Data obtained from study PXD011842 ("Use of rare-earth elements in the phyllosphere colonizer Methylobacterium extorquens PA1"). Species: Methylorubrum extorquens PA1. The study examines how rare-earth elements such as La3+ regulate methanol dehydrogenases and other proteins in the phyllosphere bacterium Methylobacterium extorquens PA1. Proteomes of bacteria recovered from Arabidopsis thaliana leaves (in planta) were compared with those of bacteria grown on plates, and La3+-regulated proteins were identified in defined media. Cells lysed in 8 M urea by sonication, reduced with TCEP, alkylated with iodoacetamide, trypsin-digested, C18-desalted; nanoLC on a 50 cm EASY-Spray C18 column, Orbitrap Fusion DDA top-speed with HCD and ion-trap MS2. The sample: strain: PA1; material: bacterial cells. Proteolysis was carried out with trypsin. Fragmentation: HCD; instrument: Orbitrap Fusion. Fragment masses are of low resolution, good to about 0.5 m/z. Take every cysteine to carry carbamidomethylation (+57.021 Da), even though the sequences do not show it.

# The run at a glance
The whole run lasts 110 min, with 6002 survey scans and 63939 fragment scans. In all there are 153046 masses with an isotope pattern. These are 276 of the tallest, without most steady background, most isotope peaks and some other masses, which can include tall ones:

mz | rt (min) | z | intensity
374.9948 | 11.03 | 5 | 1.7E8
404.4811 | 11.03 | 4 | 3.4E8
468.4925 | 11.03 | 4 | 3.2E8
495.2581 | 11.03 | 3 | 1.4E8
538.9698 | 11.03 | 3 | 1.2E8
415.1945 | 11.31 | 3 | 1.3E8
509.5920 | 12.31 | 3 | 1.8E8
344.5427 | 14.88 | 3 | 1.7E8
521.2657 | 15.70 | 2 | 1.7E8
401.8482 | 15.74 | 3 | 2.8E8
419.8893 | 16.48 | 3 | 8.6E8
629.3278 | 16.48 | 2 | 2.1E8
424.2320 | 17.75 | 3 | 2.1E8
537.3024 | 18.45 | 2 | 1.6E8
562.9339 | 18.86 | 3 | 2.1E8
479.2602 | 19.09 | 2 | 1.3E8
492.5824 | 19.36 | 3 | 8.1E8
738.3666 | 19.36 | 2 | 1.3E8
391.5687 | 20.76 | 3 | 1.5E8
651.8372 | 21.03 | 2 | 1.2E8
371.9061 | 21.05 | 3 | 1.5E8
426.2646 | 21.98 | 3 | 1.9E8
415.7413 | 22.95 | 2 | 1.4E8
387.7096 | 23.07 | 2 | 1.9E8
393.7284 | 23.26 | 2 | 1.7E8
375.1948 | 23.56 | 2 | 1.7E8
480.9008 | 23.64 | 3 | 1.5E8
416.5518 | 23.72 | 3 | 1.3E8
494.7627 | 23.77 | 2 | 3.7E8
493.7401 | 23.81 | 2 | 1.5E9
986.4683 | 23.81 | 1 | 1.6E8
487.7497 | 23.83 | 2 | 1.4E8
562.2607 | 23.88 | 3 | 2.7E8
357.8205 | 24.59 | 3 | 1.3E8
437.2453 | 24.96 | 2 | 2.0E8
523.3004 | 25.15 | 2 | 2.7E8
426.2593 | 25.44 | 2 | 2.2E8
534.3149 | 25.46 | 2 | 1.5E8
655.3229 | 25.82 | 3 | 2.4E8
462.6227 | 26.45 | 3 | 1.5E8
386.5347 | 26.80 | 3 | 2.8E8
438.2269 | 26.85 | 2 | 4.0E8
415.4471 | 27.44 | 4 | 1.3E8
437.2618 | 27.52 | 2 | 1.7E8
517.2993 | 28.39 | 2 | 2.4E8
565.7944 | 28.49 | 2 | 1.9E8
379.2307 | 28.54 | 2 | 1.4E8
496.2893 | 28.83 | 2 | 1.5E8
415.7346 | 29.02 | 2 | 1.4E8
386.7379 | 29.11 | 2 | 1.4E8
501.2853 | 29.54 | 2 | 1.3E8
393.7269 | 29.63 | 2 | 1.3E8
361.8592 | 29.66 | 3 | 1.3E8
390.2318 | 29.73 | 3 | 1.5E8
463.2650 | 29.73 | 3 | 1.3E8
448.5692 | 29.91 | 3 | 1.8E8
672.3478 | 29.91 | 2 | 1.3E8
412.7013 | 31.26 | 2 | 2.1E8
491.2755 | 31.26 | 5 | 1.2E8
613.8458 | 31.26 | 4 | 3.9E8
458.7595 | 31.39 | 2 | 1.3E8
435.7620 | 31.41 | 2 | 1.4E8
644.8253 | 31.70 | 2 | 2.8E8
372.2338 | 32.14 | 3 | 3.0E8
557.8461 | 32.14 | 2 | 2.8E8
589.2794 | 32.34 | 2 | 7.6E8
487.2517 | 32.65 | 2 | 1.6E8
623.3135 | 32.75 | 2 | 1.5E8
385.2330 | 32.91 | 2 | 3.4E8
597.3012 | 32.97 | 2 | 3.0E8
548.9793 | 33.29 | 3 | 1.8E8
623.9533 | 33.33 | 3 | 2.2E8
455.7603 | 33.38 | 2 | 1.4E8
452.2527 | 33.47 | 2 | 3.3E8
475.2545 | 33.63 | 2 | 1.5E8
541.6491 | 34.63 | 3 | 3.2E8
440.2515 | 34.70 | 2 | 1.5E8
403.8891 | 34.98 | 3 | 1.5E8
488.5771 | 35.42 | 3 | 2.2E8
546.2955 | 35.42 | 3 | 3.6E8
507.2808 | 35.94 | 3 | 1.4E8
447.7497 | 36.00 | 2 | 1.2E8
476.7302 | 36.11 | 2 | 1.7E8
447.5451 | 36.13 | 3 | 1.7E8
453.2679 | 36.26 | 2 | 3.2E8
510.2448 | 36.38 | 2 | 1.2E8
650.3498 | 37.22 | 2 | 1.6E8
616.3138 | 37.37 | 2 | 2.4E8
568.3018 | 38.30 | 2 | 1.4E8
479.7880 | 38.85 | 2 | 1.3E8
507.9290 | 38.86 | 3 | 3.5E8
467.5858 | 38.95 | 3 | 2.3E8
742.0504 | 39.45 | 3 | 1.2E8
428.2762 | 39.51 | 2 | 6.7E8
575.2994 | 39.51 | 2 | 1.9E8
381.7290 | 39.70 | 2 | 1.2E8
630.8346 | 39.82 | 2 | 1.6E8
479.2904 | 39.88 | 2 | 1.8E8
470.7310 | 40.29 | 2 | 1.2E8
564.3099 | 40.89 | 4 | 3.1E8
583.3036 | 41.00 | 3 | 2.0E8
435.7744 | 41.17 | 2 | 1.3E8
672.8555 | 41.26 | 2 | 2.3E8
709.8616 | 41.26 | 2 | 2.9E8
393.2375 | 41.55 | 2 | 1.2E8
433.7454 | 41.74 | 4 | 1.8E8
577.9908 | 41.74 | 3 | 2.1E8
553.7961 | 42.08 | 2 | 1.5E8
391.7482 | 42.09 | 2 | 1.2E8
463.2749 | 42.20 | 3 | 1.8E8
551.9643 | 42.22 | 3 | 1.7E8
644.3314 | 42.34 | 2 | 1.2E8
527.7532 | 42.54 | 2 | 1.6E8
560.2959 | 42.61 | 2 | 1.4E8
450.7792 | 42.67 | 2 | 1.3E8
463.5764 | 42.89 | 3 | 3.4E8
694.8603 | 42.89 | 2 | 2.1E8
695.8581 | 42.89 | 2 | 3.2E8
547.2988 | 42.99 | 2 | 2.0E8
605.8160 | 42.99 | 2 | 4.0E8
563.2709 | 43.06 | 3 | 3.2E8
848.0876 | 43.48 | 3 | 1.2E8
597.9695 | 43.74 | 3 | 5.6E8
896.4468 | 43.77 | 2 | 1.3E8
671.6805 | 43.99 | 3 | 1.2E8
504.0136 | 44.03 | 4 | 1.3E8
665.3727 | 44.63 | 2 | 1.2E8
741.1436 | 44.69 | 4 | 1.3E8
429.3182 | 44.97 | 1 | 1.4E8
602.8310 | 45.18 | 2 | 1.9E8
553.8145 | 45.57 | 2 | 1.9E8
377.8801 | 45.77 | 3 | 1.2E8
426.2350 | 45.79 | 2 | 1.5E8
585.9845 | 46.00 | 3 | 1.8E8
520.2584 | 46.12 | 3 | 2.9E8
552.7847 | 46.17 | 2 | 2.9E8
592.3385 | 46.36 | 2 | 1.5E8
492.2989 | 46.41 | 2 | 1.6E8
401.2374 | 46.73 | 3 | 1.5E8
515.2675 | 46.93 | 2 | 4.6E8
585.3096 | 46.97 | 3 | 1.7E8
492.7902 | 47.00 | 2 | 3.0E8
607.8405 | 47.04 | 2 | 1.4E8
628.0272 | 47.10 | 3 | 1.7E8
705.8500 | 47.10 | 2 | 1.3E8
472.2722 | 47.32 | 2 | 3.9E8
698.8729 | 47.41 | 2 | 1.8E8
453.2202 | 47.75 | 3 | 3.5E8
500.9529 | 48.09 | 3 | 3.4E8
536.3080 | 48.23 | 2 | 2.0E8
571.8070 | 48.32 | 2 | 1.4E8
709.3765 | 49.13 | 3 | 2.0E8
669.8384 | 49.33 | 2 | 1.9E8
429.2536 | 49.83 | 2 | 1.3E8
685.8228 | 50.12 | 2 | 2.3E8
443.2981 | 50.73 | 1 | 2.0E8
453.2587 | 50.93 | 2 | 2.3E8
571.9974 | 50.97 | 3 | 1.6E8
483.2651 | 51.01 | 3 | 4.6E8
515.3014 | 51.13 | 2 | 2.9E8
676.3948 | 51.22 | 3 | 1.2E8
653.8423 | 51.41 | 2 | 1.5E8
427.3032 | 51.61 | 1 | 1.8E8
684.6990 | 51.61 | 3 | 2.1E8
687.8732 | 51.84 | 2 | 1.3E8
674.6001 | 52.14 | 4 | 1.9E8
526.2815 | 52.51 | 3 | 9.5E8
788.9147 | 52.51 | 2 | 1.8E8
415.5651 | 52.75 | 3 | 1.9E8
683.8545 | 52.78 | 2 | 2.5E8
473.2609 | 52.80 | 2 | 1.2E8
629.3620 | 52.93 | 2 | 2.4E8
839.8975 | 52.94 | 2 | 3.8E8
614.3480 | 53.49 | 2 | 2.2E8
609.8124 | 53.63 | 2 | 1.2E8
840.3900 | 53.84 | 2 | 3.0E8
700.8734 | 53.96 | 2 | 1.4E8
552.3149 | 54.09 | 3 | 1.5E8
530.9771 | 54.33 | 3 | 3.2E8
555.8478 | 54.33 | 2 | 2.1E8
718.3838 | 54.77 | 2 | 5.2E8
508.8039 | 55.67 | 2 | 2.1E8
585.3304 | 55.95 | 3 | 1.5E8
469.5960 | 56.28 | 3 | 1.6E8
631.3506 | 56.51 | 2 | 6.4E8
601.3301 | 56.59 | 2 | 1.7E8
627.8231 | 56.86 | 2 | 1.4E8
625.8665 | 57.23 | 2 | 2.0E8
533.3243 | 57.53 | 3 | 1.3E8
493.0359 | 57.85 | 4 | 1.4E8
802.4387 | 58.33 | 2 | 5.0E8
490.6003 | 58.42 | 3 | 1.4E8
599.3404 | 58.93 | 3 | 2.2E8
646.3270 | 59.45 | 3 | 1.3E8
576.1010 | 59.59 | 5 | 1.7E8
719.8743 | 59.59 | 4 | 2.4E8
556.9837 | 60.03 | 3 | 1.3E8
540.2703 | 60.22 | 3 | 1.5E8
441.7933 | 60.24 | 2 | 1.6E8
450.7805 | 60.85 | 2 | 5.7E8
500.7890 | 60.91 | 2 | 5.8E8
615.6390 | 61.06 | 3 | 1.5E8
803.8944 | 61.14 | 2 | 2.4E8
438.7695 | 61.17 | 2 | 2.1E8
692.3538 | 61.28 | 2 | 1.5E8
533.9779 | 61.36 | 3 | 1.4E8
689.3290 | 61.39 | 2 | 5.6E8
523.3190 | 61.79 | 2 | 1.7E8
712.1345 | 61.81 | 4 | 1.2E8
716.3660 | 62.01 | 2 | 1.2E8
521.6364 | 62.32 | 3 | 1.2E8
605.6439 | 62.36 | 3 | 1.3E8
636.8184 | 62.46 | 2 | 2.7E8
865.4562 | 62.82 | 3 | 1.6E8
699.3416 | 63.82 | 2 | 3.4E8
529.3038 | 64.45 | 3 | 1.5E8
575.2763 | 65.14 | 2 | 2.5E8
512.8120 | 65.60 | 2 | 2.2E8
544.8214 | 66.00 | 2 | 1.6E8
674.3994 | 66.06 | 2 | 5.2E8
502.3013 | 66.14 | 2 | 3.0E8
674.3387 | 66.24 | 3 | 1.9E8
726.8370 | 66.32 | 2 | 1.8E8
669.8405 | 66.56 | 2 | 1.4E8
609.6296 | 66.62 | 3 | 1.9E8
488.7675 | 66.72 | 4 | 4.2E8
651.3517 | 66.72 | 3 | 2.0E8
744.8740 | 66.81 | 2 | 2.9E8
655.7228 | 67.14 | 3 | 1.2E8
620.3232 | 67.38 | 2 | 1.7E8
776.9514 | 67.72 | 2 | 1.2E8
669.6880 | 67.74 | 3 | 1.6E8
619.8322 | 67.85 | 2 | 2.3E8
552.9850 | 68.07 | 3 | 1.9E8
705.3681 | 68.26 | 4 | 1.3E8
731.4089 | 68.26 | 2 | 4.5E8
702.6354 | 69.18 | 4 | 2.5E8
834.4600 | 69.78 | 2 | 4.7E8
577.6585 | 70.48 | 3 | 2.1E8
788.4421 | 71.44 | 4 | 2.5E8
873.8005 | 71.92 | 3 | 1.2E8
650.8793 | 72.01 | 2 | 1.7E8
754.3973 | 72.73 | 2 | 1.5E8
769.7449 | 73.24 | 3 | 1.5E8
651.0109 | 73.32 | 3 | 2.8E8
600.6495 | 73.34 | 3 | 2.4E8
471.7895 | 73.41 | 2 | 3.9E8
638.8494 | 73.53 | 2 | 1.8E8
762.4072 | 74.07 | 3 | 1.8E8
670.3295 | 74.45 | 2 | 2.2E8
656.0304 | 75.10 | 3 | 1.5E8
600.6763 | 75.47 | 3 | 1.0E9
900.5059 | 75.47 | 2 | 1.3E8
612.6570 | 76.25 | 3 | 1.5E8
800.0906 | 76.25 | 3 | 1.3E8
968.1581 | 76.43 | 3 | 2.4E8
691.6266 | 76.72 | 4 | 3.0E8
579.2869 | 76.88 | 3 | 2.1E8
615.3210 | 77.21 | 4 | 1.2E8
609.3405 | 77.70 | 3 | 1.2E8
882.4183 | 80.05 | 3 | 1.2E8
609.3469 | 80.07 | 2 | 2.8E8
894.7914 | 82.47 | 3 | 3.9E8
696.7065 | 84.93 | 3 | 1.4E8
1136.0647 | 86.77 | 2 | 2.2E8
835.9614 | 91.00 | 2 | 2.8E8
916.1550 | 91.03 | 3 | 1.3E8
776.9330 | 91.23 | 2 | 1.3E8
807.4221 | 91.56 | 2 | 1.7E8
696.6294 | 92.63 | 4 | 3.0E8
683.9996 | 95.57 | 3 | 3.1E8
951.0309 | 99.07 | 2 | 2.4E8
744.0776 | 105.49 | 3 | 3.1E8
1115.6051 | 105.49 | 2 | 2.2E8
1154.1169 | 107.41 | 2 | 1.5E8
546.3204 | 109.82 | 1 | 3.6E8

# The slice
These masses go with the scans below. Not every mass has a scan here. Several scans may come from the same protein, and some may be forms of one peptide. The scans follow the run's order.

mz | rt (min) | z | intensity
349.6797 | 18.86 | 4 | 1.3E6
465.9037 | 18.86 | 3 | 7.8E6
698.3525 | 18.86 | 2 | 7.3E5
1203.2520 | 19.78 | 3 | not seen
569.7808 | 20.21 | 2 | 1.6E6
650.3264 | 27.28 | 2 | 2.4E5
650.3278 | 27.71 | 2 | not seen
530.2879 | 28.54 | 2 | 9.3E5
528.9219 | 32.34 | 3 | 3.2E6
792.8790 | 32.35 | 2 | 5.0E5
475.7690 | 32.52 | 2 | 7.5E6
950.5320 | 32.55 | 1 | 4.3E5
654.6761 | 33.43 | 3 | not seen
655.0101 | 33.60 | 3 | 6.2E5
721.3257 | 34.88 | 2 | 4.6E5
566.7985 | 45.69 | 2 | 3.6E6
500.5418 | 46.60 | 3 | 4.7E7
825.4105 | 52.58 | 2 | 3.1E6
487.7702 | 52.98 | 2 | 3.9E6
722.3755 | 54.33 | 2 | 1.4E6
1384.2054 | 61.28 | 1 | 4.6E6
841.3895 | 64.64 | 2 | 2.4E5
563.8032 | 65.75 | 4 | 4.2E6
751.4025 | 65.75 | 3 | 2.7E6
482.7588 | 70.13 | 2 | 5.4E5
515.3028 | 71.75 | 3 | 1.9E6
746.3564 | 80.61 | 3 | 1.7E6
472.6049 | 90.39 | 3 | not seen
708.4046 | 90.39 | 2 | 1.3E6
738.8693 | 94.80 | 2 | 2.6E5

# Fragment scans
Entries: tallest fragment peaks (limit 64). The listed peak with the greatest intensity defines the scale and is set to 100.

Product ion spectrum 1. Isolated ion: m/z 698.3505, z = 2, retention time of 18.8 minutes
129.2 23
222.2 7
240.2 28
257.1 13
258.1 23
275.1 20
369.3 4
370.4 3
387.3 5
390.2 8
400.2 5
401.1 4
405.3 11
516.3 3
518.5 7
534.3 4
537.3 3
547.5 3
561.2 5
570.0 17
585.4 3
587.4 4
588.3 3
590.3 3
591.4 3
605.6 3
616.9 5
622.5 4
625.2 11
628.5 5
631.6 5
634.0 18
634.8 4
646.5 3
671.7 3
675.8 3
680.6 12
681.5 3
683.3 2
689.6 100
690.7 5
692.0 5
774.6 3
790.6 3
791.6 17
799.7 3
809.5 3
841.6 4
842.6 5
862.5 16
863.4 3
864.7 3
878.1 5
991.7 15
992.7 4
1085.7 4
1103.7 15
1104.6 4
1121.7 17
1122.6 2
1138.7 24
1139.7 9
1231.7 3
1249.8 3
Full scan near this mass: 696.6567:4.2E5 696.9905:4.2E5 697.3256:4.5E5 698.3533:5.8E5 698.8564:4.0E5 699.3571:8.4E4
Best hit: EKFEACLKDQK
Reliability: 99%
Source protein: Thioredoxin domain-containing protein (TK0001_2558, A0A2N9APU6, Methylorubrum extorquens)
Interpreted peaks:
y2	275.1
y3	390.2
y4	518.5
y5	631.6
y6	791.6
y7	862.5
y8	991.7
y9	1138.7
y9 2+	570.0
y10 2+	634.0
b2	258.1
b3	405.3
b4	534.3
b5	605.6
b9	1121.7
y1-H2O	129.2
y2-H2O	257.1
b2-H2O	240.2
b3-H2O	387.3
b4-H2O	516.3
b5-H2O	587.4
b9-H2O	1103.7
b10-H2O	1231.7
precursor-H2O 2+	689.6
y7 isotope	863.4
y8 isotope	992.7
b9 isotope	1122.6
y9 isotope	1139.7

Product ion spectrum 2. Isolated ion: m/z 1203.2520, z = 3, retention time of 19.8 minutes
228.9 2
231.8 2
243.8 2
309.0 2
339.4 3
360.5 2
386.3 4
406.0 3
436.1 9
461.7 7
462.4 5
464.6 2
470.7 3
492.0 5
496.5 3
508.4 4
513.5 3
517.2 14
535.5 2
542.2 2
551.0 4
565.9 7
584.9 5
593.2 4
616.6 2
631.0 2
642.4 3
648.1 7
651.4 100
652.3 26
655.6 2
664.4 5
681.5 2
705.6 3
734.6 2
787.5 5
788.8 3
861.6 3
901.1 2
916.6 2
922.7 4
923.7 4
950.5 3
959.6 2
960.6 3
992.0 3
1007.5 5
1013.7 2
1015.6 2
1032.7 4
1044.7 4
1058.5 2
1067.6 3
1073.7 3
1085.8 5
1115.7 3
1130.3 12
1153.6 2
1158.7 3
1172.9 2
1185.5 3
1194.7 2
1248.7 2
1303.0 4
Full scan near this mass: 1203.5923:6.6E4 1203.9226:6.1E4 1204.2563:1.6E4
Best hit: no reliable match

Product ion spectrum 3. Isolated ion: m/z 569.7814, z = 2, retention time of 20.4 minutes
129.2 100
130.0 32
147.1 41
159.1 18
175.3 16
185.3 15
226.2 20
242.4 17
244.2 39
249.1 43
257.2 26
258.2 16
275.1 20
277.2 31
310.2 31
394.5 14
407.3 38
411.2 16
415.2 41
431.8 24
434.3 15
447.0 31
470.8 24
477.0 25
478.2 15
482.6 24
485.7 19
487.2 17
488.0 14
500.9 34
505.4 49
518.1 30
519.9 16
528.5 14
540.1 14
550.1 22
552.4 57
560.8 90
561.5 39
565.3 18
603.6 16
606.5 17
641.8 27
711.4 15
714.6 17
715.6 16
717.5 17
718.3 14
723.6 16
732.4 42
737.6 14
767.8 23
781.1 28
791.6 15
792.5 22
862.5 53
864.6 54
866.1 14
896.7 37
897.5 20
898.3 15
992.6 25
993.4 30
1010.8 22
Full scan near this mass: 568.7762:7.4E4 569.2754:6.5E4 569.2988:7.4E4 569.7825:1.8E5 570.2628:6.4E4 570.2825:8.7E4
Relative to scan 1, the neutral mass is about 257.14 Da lighter. The peaks in common include scan 1's y2, y6 and y7. Moved by the same mass: that scan's b4 to 277.2 (b2 here), b9 to 864.6 (b7 here).
Best hit: FEACLKDQK
Reliability: 75%
Could also be: EYRGPEPYK, 10%; something unlisted, 15%
Source protein: Thioredoxin domain-containing protein (TK0001_2558, A0A2N9APU6, Methylorubrum extorquens), if the peptide is right
Interpreted peaks, taking the likeliest candidate:
y1	147.1
y2	275.1
y6	791.6
y7	862.5
y7 2+	431.8
b2	277.2
b7	864.6
b8	992.6
y1-H2O	129.2
y2-H2O	257.2
a2	249.1
precursor-H2O 2+	560.8

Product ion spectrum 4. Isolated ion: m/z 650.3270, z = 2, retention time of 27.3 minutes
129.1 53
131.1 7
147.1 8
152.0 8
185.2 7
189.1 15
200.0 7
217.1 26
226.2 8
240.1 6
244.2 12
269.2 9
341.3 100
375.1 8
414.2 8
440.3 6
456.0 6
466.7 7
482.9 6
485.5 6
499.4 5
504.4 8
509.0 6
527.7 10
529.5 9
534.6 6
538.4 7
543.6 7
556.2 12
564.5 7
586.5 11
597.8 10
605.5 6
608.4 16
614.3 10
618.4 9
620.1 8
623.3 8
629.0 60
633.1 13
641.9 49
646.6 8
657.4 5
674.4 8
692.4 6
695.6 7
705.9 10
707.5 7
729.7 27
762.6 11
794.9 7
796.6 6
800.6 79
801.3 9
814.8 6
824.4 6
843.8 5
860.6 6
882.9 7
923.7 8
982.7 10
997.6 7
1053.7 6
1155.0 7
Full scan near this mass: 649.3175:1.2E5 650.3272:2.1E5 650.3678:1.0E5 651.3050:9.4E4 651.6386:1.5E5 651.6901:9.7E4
Best hit: SETDATSPAVPPK
Reliability: 99%
Source protein: Glyoxalase (BK022_10035, A0A1S1P643, Methylorubrum extorquens)
Interpreted peaks:
y1	147.1
y2	244.2
y3	341.3
y4	440.3
y6	608.4
y7	695.6
y8	796.6
y10	982.7
b2	217.1
b5	504.4
b6	605.5
b7	692.4
b9	860.6
y1-H2O	129.1
y2-H2O	226.2
b7-H2O	674.4
a2	189.1

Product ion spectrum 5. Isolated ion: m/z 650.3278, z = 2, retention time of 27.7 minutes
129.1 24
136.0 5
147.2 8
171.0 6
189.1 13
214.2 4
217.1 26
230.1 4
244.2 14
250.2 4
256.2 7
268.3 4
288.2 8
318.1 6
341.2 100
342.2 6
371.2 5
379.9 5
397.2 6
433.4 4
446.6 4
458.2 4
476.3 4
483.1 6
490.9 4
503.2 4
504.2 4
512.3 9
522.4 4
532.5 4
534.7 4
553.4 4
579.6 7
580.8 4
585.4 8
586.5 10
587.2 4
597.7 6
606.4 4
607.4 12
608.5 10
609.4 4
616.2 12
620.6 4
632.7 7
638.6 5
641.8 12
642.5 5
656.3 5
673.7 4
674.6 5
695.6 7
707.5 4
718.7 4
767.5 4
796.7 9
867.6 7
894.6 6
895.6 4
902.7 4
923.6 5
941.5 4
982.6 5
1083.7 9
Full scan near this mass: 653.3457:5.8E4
The same precursor as scan 4 and at about the same time. Shared peaks include scan 4's b2, b5, y1, y2, y3, y7, y8 and y10.
Best hit: SETDATSPAVPPK
Reliability: 99%
Source protein: Glyoxalase (BK022_10035, A0A1S1P643, Methylorubrum extorquens)
Interpreted peaks:
y1	147.2
y2	244.2
y3	341.2
y7	695.6
y8	796.7
y9	867.6
y10	982.6
y11	1083.7
b2	217.1
b3	318.1
b4	433.4
b5	504.2
y1-H2O	129.1
b6-H2O	587.2
b10-H2O	941.5
a2	189.1
a5	476.3

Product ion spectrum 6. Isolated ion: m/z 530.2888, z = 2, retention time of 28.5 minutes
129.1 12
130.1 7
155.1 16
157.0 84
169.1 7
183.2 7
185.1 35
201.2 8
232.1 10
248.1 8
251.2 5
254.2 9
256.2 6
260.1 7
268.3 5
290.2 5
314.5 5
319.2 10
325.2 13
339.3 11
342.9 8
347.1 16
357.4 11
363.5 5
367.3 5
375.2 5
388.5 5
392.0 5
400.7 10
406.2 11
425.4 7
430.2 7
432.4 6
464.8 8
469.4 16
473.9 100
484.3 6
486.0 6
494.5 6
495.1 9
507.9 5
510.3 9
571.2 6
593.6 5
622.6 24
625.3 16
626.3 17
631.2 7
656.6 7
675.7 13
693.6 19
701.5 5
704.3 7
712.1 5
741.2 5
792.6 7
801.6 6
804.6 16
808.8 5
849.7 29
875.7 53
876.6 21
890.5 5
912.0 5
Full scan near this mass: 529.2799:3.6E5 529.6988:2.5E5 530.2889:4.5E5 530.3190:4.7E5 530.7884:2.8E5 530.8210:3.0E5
Best hit: AIAENELATK
Reliability: 99%
Source protein: Band 7 protein (KEC54_22360, A0AAX3WEZ3, Methylorubrum extorquens)
Interpreted peaks:
y3	319.2
y4	432.4
y6	675.7
y7	804.6
y8	875.7
y9 2+	495.1
b2	185.1
b4-H2O	367.3
a4	357.4
y8 isotope	876.6

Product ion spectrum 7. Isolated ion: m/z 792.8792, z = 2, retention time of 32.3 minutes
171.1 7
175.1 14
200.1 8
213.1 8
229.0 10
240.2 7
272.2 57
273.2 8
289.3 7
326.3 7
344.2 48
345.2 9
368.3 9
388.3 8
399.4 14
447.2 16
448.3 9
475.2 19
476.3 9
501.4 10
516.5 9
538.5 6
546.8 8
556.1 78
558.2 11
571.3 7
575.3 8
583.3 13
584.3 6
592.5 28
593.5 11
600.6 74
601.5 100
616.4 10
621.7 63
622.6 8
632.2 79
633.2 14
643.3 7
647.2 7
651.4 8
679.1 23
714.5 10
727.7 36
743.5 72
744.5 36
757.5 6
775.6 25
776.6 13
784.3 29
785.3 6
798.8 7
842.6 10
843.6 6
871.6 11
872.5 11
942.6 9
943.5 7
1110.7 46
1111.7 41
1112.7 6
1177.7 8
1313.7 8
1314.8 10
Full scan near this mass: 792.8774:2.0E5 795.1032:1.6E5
Best hit: MPDMPAAKPASSEPR
Reliability: 99%
Source protein: LexA repressor (lexA, A0AAX3WH31, Methylorubrum extorquens)
Interpreted peaks:
y1	175.1
y2	272.2
y5	575.3
y7	743.5
y8	871.6
y9	942.6
y11	1110.7
y11 2+	556.1
y12 2+	621.7
y13 2+	679.1
y14 2+	727.7
b3	344.2
b4	475.2
b6	643.3
b7	714.5
b8	842.6
b13	1313.7
b3-H2O	326.3
a4	447.2
y7 isotope	744.5
b8 isotope	843.6
y11 isotope	1111.7

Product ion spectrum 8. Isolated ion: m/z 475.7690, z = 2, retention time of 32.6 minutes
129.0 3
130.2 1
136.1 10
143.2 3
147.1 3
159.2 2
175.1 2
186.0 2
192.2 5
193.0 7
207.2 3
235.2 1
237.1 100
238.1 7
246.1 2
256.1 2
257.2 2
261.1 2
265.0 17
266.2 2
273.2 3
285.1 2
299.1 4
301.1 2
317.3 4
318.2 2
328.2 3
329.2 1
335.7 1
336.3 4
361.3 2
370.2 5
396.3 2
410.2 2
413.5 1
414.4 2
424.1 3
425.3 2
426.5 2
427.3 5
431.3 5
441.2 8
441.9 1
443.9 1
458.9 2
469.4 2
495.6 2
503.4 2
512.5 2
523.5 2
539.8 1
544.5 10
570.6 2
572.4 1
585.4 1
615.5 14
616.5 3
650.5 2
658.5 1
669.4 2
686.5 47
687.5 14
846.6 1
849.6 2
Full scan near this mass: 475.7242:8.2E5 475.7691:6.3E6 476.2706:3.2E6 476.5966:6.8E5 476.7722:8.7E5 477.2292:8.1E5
Best hit: TYAAINAVK
Reliability: 99%
Source protein: Thioredoxin domain-containing protein (TK0001_2558, A0A2N9APU6, Methylorubrum extorquens)
Interpreted peaks:
y1	147.1
y3	317.3
y4	431.3
y5	544.5
y6	615.5
y7	686.5
y8	849.6
b2	265.0
b3	336.3
a2	237.1
Imm-Y	136.1
y6 isotope	616.5

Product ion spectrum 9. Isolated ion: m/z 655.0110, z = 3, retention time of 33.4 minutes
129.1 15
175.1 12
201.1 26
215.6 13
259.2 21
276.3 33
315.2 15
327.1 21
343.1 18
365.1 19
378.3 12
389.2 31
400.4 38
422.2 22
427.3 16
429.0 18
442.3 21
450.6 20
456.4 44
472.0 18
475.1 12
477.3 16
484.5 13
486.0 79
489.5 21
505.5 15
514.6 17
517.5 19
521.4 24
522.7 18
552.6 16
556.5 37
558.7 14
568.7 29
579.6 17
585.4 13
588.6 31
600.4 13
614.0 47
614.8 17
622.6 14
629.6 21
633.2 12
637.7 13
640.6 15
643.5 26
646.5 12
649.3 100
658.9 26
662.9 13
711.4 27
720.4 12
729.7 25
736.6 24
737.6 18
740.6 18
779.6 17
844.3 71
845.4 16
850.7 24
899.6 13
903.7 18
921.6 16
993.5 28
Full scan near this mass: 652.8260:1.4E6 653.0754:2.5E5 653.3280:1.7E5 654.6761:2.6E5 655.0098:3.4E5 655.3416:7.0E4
Best hit: RRGSSIALEAANPAYETR isolated at M+1
Reliability: 98%
Source protein: LexA repressor (lexA, A0AAX3WH31, Methylorubrum extorquens)
Interpreted peaks:
y2	276.3
y4	568.7
y6	736.6
y7	850.7
y8	921.6
b7 2+	365.1
b9 2+	486.0
b12 2+	614.0
b15 2+	779.6
b16 2+	844.3
b6-NH3	640.6
y17 2+ or y8-H2O	903.7

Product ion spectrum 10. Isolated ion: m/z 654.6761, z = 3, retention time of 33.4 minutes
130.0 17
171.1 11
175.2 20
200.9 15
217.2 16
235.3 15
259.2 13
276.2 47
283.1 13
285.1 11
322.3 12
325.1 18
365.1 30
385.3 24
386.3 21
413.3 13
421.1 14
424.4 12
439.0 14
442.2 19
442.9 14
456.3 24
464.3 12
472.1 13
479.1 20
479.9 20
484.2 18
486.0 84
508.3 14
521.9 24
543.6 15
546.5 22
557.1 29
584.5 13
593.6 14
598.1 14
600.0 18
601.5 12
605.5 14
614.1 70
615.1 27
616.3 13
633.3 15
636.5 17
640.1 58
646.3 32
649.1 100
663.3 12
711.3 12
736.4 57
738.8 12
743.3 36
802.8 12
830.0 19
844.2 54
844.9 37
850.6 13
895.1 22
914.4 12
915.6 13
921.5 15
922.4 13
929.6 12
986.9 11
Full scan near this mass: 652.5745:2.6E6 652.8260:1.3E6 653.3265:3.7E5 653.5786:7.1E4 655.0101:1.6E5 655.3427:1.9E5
Best hit: RRGSSIALEAANPAYETR
Reliability: 90%
Source protein: LexA repressor (lexA, A0AAX3WH31, Methylorubrum extorquens)
Interpreted peaks:
y1	175.2
y2	276.2
y6	736.4
y7	850.6
y8	921.5
b7 2+	365.1
b9 2+	486.0
b11 2+	557.1
b12 2+	614.1
b16 2+	844.2
y2-NH3	259.2
precursor-H2O 3+	649.1

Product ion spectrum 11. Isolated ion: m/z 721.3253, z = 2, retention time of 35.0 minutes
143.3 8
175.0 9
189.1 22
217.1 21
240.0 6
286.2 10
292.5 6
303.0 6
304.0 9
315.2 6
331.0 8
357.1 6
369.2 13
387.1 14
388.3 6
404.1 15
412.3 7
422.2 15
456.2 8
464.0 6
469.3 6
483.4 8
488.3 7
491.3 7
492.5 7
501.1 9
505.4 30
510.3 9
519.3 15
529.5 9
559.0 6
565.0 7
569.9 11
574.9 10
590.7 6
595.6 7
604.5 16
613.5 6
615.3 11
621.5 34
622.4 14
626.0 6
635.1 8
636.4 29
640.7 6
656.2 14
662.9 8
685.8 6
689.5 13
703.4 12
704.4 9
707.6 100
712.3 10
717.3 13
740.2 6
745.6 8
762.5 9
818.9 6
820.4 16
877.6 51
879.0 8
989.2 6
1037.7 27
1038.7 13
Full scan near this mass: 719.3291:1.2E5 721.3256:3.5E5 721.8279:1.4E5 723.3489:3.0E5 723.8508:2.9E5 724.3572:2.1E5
Best hit: SESTCGLAMTTGAR
Reliability: 99%
Source protein: histidine kinase (KEC54_07655, A0AAX3WJ83, Methylorubrum extorquens)
Interpreted peaks:
y1	175.0
y4	404.1
y5	505.4
y6	636.4
y7	707.6
y8	820.4
y9	877.6
y10	1037.7
y10 2+	519.3
y11 2+	569.9
y12 2+	613.5
b2	217.1
b3	304.0
y5-NH3	488.3
y7-H2O	689.5
b7-H2O	717.3
a2	189.1
b3-H2O or y3-NH3	286.2
b6-H2O or y12-H2O 2+	604.5
precursor-H2O 2+	712.3
y10 isotope	1038.7

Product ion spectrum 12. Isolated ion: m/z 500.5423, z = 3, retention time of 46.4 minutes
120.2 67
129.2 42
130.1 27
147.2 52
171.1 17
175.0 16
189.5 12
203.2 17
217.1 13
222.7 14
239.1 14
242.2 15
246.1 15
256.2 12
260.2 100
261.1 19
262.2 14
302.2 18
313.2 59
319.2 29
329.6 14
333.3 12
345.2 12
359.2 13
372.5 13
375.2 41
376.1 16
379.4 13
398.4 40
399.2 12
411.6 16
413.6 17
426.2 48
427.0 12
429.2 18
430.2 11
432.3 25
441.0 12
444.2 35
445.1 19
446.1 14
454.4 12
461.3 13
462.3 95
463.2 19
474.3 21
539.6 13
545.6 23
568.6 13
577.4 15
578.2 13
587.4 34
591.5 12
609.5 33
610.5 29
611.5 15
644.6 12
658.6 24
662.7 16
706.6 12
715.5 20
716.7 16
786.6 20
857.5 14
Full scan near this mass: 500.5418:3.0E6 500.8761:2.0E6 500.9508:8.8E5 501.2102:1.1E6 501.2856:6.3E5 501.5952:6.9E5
Best hit: unassigned

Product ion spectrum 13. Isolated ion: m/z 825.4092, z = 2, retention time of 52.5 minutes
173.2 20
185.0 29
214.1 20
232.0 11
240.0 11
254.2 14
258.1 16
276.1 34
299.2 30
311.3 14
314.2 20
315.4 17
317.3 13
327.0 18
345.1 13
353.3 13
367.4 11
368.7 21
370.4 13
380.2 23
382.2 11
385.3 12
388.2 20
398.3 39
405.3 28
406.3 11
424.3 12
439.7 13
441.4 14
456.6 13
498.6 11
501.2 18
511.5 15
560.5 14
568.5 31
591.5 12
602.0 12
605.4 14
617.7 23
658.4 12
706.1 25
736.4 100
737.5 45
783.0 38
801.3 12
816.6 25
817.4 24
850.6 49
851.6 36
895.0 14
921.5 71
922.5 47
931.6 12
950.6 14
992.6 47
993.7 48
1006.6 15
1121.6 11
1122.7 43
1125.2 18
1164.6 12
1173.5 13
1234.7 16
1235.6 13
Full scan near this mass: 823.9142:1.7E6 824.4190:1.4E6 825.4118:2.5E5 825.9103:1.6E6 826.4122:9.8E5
Compared with scan 10, this peptide measures about 312.20 Da lighter. The peaks in common include scan 10's y2, y6, y7 and y8.
Best hit: GSSIALEAANPAYETR
Reliability: 99%
Source protein: LexA repressor (lexA, A0AAX3WH31, Methylorubrum extorquens)
Interpreted peaks:
y2	276.1
y3	405.3
y4	568.5
y6	736.4
y7	850.6
y8	921.5
y9	992.6
y10	1121.6
y11	1234.7
b3	232.0
b4	345.1
b7	658.4
b3-H2O	214.1
b5-H2O	398.3
b6-H2O	511.5
b11-H2O	993.7
a4	317.3
a5 or y3-NH3	388.2
precursor-H2O 2+	816.6
y3 isotope	406.3
y6 isotope	737.5
y8 isotope	922.5
y11 isotope	1235.6

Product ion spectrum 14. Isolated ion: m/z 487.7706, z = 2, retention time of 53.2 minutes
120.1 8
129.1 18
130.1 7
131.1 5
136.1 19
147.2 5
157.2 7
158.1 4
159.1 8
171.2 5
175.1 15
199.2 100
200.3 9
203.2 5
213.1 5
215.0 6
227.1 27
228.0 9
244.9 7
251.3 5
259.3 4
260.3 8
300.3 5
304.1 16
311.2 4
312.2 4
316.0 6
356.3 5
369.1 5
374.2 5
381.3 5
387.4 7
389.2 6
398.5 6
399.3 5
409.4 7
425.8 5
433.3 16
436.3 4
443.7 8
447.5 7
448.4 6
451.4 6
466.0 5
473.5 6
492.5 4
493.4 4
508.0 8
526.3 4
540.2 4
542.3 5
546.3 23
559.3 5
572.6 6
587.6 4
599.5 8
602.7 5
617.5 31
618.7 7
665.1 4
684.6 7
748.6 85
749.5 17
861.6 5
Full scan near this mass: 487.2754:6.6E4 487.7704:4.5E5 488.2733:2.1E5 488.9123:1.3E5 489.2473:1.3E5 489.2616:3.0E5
Best hit: LIMALEER
Reliability: 99%
Source protein: LexA repressor (lexA, A0AAX3WH31, Methylorubrum extorquens)
Interpreted peaks:
y1	175.1
y2	304.1
y3	433.3
y4	546.3
y5	617.5
y6	748.6
y7	861.6
b2	227.1
b5	542.3
y1-H2O	157.2
a2	199.2
y5 isotope	618.7
y6 isotope	749.5

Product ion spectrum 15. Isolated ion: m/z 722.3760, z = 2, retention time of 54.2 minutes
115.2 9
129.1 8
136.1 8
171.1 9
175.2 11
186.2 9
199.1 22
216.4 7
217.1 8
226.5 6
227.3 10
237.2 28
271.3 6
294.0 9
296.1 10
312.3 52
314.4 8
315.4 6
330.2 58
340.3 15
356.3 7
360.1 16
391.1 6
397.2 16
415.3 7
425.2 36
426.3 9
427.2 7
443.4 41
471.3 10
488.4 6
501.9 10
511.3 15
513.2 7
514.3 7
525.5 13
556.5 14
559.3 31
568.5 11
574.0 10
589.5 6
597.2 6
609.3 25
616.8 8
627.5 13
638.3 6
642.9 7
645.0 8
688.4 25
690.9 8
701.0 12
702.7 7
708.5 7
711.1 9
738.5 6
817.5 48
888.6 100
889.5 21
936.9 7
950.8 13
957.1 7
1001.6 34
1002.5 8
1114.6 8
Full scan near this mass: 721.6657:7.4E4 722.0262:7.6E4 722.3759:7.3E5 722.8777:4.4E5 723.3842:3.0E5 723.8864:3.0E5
Best hit: ESLLIAEEAQNAR
Reliability: 99%
Source protein: Band 7 protein (KEC54_22360, A0AAX3WEZ3, Methylorubrum extorquens)
Interpreted peaks:
y1	175.2
y3	360.1
y4	488.4
y5	559.3
y6	688.4
y7	817.5
y8	888.6
y9	1001.6
y10	1114.6
b2	217.1
b3	330.2
b4	443.4
b5	556.5
b6	627.5
y4-NH3	471.3
b2-H2O	199.1
b3-H2O	312.3
b4-H2O	425.2
b7-H2O	738.5
a4	415.3
b4-H2O isotope	426.3
y8 isotope	889.5
y9 isotope	1002.5

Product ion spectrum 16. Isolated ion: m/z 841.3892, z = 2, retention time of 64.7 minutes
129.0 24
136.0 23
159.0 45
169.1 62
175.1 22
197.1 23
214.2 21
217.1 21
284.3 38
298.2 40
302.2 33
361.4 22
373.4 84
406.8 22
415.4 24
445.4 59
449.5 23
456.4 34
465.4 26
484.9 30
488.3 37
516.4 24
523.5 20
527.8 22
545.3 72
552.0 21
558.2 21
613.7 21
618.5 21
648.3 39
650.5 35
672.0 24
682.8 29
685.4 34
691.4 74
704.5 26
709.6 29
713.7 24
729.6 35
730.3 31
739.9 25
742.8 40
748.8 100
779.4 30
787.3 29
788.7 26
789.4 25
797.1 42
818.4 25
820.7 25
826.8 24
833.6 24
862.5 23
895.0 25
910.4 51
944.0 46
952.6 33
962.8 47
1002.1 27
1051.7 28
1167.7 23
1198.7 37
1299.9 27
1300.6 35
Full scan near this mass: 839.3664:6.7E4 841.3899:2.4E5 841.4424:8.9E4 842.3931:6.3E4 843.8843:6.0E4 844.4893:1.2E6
Best hit: GEPVTFVEDYGDPTR
Reliability: 99%
Source protein: histidine kinase (KEC54_07655, A0AAX3WJ83, Methylorubrum extorquens)
Interpreted peaks:
y1	175.1
y3	373.4
y4	488.3
y5	545.3
y8	952.6
y9	1051.7
y10	1198.7
y11	1299.9
y11 2+	650.5
y13 2+	748.8
b3	284.3
b7	730.3
b2-H2O	169.1
a2	159.0
a5	456.4
Imm-Y	136.0

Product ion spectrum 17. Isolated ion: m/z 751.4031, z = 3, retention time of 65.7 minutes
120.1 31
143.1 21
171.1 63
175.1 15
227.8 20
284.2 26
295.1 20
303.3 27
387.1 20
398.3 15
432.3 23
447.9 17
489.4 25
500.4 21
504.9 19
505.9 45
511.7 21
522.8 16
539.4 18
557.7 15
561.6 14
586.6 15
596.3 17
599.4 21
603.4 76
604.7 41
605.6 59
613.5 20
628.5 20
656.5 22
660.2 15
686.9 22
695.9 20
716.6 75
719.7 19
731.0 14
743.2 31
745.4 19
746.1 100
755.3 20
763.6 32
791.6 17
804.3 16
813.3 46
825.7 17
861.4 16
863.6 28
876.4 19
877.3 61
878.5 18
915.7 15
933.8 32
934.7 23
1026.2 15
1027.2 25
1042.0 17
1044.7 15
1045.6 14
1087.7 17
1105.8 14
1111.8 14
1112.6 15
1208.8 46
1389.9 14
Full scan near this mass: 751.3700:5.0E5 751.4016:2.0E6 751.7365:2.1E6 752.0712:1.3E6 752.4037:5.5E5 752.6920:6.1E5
Best hit: GLDTLKVESTPTFFINGEKR
Reliability: 99%
Source protein: Thioredoxin domain-containing protein (TK0001_2558, A0A2N9APU6, Methylorubrum extorquens)
Interpreted peaks:
y1	175.1
y2	303.3
y3	432.3
y4	489.4
y5	603.4
y6	716.6
y7	863.6
y8 2+	505.9
y9	1111.8
y10	1208.8
y10 2+	604.7
y13 2+	763.6
y14 2+	813.3
y15 2+	877.3
y16 2+	933.8
y17 3+	656.5
y18 2+	1042.0
b2	171.1
b4	387.1
b5	500.4
b6	628.5
b10	1044.7
b10 2+	522.8
b13	1389.9
b15 2+	825.7
a9	915.7
Imm-F	120.1

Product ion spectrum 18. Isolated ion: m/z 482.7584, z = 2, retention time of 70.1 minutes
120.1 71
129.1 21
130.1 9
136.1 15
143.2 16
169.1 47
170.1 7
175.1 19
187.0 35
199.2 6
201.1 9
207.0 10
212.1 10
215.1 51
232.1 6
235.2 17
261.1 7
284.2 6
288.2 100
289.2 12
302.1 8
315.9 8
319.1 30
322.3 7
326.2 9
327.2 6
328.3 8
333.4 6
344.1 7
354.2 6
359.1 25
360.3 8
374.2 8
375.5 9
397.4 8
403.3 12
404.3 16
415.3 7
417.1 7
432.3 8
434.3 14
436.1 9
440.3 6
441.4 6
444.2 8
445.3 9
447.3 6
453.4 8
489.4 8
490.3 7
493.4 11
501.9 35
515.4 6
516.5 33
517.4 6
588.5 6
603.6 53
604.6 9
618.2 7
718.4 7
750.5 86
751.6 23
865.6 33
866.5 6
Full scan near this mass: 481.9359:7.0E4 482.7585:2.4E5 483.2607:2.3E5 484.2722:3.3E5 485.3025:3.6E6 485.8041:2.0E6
Best hit: VDFSLDLR
Reliability: 99%
Source protein: Band 7 protein (KEC54_22360, A0AAX3WEZ3, Methylorubrum extorquens)
Interpreted peaks:
y1	175.1
y2	288.2
y3	403.3
y4	516.5
y5	603.6
y6	750.5
y7	865.6
b2	215.1
b3-H2O	344.1
a2	187.0
Imm-F	120.1
y4 isotope	517.4
y5 isotope	604.6
y6 isotope	751.6
y7 isotope	866.5

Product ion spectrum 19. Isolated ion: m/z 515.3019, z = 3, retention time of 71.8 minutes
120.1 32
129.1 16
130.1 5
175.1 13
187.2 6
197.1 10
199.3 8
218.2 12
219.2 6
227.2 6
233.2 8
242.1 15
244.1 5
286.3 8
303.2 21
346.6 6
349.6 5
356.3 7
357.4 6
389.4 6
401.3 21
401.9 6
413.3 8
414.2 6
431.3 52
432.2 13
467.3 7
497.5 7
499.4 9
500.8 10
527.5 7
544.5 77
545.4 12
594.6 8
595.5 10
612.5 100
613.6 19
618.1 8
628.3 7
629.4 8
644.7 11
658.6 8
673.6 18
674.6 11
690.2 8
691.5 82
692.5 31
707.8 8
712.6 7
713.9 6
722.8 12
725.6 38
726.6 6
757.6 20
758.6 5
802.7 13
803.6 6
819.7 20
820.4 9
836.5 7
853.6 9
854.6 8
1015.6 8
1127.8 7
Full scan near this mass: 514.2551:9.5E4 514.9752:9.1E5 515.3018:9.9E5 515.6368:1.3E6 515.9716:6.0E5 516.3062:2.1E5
Best hit: KQLELLQFIQQR
Reliability: 99%
Source protein: LexA repressor (lexA, A0AAX3WH31, Methylorubrum extorquens)
Interpreted peaks:
y1	175.1
y2	303.2
y3	431.3
y4	544.5
y5	691.5
y5 2+	346.6
y6	819.7
y10 2+	644.7
b2 2+	129.1
b4	499.4
b5	612.5
b6	725.6
b7	853.6
b8 2+	500.8
y2-NH3	286.3
y3-H2O	413.3
y5-H2O	673.6
b5-H2O	594.6
b5-NH3	595.5
Imm-F	120.1
y3 isotope	432.2
y4 isotope	545.4
b5 isotope	613.6
y5 isotope	692.5
b6 isotope	726.6

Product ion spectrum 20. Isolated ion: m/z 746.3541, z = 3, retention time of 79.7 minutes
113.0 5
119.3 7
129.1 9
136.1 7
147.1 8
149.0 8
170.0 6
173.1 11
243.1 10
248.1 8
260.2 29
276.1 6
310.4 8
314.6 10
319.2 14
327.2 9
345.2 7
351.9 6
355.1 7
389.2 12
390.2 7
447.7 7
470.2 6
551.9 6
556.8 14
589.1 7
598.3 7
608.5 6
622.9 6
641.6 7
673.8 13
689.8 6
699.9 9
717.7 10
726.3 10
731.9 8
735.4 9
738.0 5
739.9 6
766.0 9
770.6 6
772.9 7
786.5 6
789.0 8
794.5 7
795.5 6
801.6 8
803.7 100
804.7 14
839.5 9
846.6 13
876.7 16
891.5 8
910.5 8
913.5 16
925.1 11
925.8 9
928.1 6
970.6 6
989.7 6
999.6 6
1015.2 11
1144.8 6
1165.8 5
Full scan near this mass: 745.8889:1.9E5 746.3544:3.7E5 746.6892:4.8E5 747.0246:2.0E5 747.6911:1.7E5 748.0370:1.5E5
Best hit: MQESGVPPSFDEMKDALDLK
Reliability: 90%
Source protein: LexA repressor (lexA, A0AAX3WH31, Methylorubrum extorquens)
Interpreted peaks:
y1	147.1
y14 2+	803.7
y17 2+	925.1
b3	389.2
b9	913.5
y1-H2O	129.1
b2-NH3 or y2-NH3	243.1
y2 or b2	260.2

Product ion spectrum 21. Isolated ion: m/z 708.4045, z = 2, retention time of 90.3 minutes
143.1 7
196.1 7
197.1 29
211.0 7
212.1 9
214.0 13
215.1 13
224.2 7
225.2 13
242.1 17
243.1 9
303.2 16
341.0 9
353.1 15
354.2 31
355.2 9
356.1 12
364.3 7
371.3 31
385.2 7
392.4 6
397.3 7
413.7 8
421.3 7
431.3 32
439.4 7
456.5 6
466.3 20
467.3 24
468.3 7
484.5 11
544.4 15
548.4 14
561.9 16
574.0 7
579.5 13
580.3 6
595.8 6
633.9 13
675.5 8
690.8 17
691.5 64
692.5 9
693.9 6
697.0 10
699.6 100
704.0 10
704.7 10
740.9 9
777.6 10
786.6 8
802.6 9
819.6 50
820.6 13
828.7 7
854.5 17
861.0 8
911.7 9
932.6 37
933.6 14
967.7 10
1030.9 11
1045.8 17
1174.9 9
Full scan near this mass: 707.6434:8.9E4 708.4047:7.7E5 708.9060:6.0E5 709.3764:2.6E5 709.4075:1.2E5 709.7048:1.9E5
Against scan 19, the neutral mass is about 128.09 Da lighter. Shared peaks include scan 19's y2, y3, y4, y5 and y6. Shifted by that mass: that scan's b4 to 371.3 (b3 here).
Best hit: QLELLQFIQQR
Reliability: 99%
Source protein: LexA repressor (lexA, A0AAX3WH31, Methylorubrum extorquens)
Interpreted peaks:
y2	303.2
y3	431.3
y4	544.4
y5	691.5
y6	819.6
y7	932.6
y8	1045.8
y9	1174.9
b2	242.1
b3	371.3
b2-H2O	224.2
b2-NH3	225.2
b3-NH3	354.2
b4-H2O	466.3
b4-NH3	467.3
b5-H2O	579.5
b7-H2O	854.5
b8-H2O	967.7
precursor-H2O 2+	699.6
b3-NH3 isotope	355.2
b4-NH3 isotope	468.3
y5 isotope	692.5
y6 isotope	820.6
y7 isotope	933.6

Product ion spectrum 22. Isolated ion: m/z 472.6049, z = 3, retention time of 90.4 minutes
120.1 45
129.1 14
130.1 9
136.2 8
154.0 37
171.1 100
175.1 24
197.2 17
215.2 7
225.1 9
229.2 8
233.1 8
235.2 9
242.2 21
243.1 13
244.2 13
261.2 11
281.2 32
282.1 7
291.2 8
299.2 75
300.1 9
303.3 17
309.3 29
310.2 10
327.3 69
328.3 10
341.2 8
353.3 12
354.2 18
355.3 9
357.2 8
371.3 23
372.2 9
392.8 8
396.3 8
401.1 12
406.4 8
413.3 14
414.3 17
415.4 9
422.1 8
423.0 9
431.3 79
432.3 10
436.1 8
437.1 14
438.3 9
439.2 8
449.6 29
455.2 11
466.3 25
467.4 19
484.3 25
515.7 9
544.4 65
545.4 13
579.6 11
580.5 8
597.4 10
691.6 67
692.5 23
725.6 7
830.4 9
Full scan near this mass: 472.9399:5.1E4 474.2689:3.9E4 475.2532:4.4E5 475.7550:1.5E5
Same neutral mass as scan 21, at another charge and at about the same time. Recurring here: scan 21's b2, b3, y2, y3, y4 and y5.
Best hit: QLELLQFIQQR
Reliability: 99%
Source protein: LexA repressor (lexA, A0AAX3WH31, Methylorubrum extorquens)
Interpreted peaks:
y1	175.1
y2	303.3
y3	431.3
y4	544.4
y5	691.6
b2	242.2
b3	371.3
b4	484.3
b5	597.4
b5 2+	299.2
b6	725.6
y3-H2O	413.3
b3-H2O	353.3
b4-H2O	466.3
b3-NH3 or b6-H2O 2+	354.2
Imm-F	120.1
y3 isotope	432.3
y4 isotope	545.4
y5 isotope	692.5

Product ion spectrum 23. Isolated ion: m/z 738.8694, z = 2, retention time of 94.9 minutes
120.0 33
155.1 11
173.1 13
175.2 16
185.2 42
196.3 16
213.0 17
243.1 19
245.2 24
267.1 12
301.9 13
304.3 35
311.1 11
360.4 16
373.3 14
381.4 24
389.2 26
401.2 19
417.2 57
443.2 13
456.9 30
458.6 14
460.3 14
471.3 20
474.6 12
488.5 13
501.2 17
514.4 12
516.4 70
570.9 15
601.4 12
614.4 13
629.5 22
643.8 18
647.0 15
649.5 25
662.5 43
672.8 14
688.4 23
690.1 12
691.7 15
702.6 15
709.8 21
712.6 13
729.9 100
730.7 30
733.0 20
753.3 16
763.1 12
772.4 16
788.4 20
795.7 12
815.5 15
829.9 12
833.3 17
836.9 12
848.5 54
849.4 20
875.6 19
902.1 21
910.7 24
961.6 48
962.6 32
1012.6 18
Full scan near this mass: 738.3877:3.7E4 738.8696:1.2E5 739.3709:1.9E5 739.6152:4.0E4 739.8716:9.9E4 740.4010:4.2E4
Best hit: DPFGVIWAMNQAK
Reliability: 99%
Source protein: Glyoxalase (BK022_10035, A0A1S1P643, Methylorubrum extorquens)
Interpreted peaks:
y4	460.3
y6	662.5
y7	848.5
y8	961.6
b3	360.4
b4	417.2
b5	516.4
b6	629.5
b7	815.5
a2	185.2
a4	389.2
a5	488.5
precursor-H2O 2+	729.9
Imm-F	120.0
y7 isotope	849.4
y8 isotope	962.6

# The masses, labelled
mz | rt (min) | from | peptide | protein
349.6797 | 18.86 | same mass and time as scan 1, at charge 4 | EKFEACLKDQK | Thioredoxin domain-containing protein (A0A2N9APU6)
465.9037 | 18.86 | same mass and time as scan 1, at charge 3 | EKFEACLKDQK | Thioredoxin domain-containing protein (A0A2N9APU6)
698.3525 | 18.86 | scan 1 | EKFEACLKDQK | Thioredoxin domain-containing protein (A0A2N9APU6)
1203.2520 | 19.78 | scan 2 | unlabelled | -
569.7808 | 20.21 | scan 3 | FEACLKDQK (uncertain) | Thioredoxin domain-containing protein (A0A2N9APU6), if the peptide is right
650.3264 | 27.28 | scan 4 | SETDATSPAVPPK | Glyoxalase (A0A1S1P643)
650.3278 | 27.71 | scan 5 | SETDATSPAVPPK | Glyoxalase (A0A1S1P643)
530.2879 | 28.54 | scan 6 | AIAENELATK | Band 7 protein (A0AAX3WEZ3)
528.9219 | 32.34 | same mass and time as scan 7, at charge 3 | MPDMPAAKPASSEPR | lexA
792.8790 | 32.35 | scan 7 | MPDMPAAKPASSEPR | lexA
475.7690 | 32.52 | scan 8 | TYAAINAVK | Thioredoxin domain-containing protein (A0A2N9APU6)
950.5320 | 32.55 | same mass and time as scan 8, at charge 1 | TYAAINAVK | Thioredoxin domain-containing protein (A0A2N9APU6)
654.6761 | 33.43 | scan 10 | RRGSSIALEAANPAYETR | lexA
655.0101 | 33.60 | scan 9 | RRGSSIALEAANPAYETR isolated at M+1 | lexA
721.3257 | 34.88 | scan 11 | SESTCGLAMTTGAR | histidine kinase (A0AAX3WJ83)
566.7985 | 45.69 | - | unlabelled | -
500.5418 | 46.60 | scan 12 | unlabelled | -
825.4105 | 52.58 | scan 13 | GSSIALEAANPAYETR | lexA
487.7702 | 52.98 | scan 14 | LIMALEER | lexA
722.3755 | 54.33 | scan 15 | ESLLIAEEAQNAR | Band 7 protein (A0AAX3WEZ3)
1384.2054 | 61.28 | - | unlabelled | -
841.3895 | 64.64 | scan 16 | GEPVTFVEDYGDPTR | histidine kinase (A0AAX3WJ83)
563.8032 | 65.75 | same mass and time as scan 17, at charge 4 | GLDTLKVESTPTFFINGEKR | Thioredoxin domain-containing protein (A0A2N9APU6)
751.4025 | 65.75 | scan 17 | GLDTLKVESTPTFFINGEKR | Thioredoxin domain-containing protein (A0A2N9APU6)
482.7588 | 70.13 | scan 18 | VDFSLDLR | Band 7 protein (A0AAX3WEZ3)
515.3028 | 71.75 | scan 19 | KQLELLQFIQQR | lexA
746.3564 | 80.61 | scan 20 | MQESGVPPSFDEMKDALDLK | lexA
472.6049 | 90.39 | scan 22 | QLELLQFIQQR | lexA
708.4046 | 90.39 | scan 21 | QLELLQFIQQR | lexA
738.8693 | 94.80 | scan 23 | DPFGVIWAMNQAK | Glyoxalase (A0A1S1P643)

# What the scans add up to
- Scans 1, 8 and 17: 3 peptides of Thioredoxin domain-containing protein (TK0001_2558, A0A2N9APU6, Methylorubrum extorquens). These scans cover residues 157-176 and 179-198 of its 217 residues. Scan 3 may belong here too.
- Scans 4, 5 and 23: 2 peptides of Glyoxalase (BK022_10035, A0A1S1P643, Methylorubrum extorquens). These scans cover residues 2-14 and 125-137 of its 140 residues.
- Scans 6, 15 and 18: 3 peptides of Band 7 protein (KEC54_22360, A0AAX3WEZ3, Methylorubrum extorquens). These scans cover residues 91-98, 210-219 and 226-238 of its 326 residues.
- Scans 7, 9, 10, 13, 14, 19, 20, 21 and 22: 7 peptides of LexA repressor (lexA, A0AAX3WH31, Methylorubrum extorquens). These scans cover residues 5-36, 44-51, 69-83 and 203-220 of its 240 residues.
- Scans 11 and 16: 2 peptides of histidine kinase (KEC54_07655, A0AAX3WJ83, Methylorubrum extorquens). These scans cover residues 379-392 and 734-748 of its 1164 residues.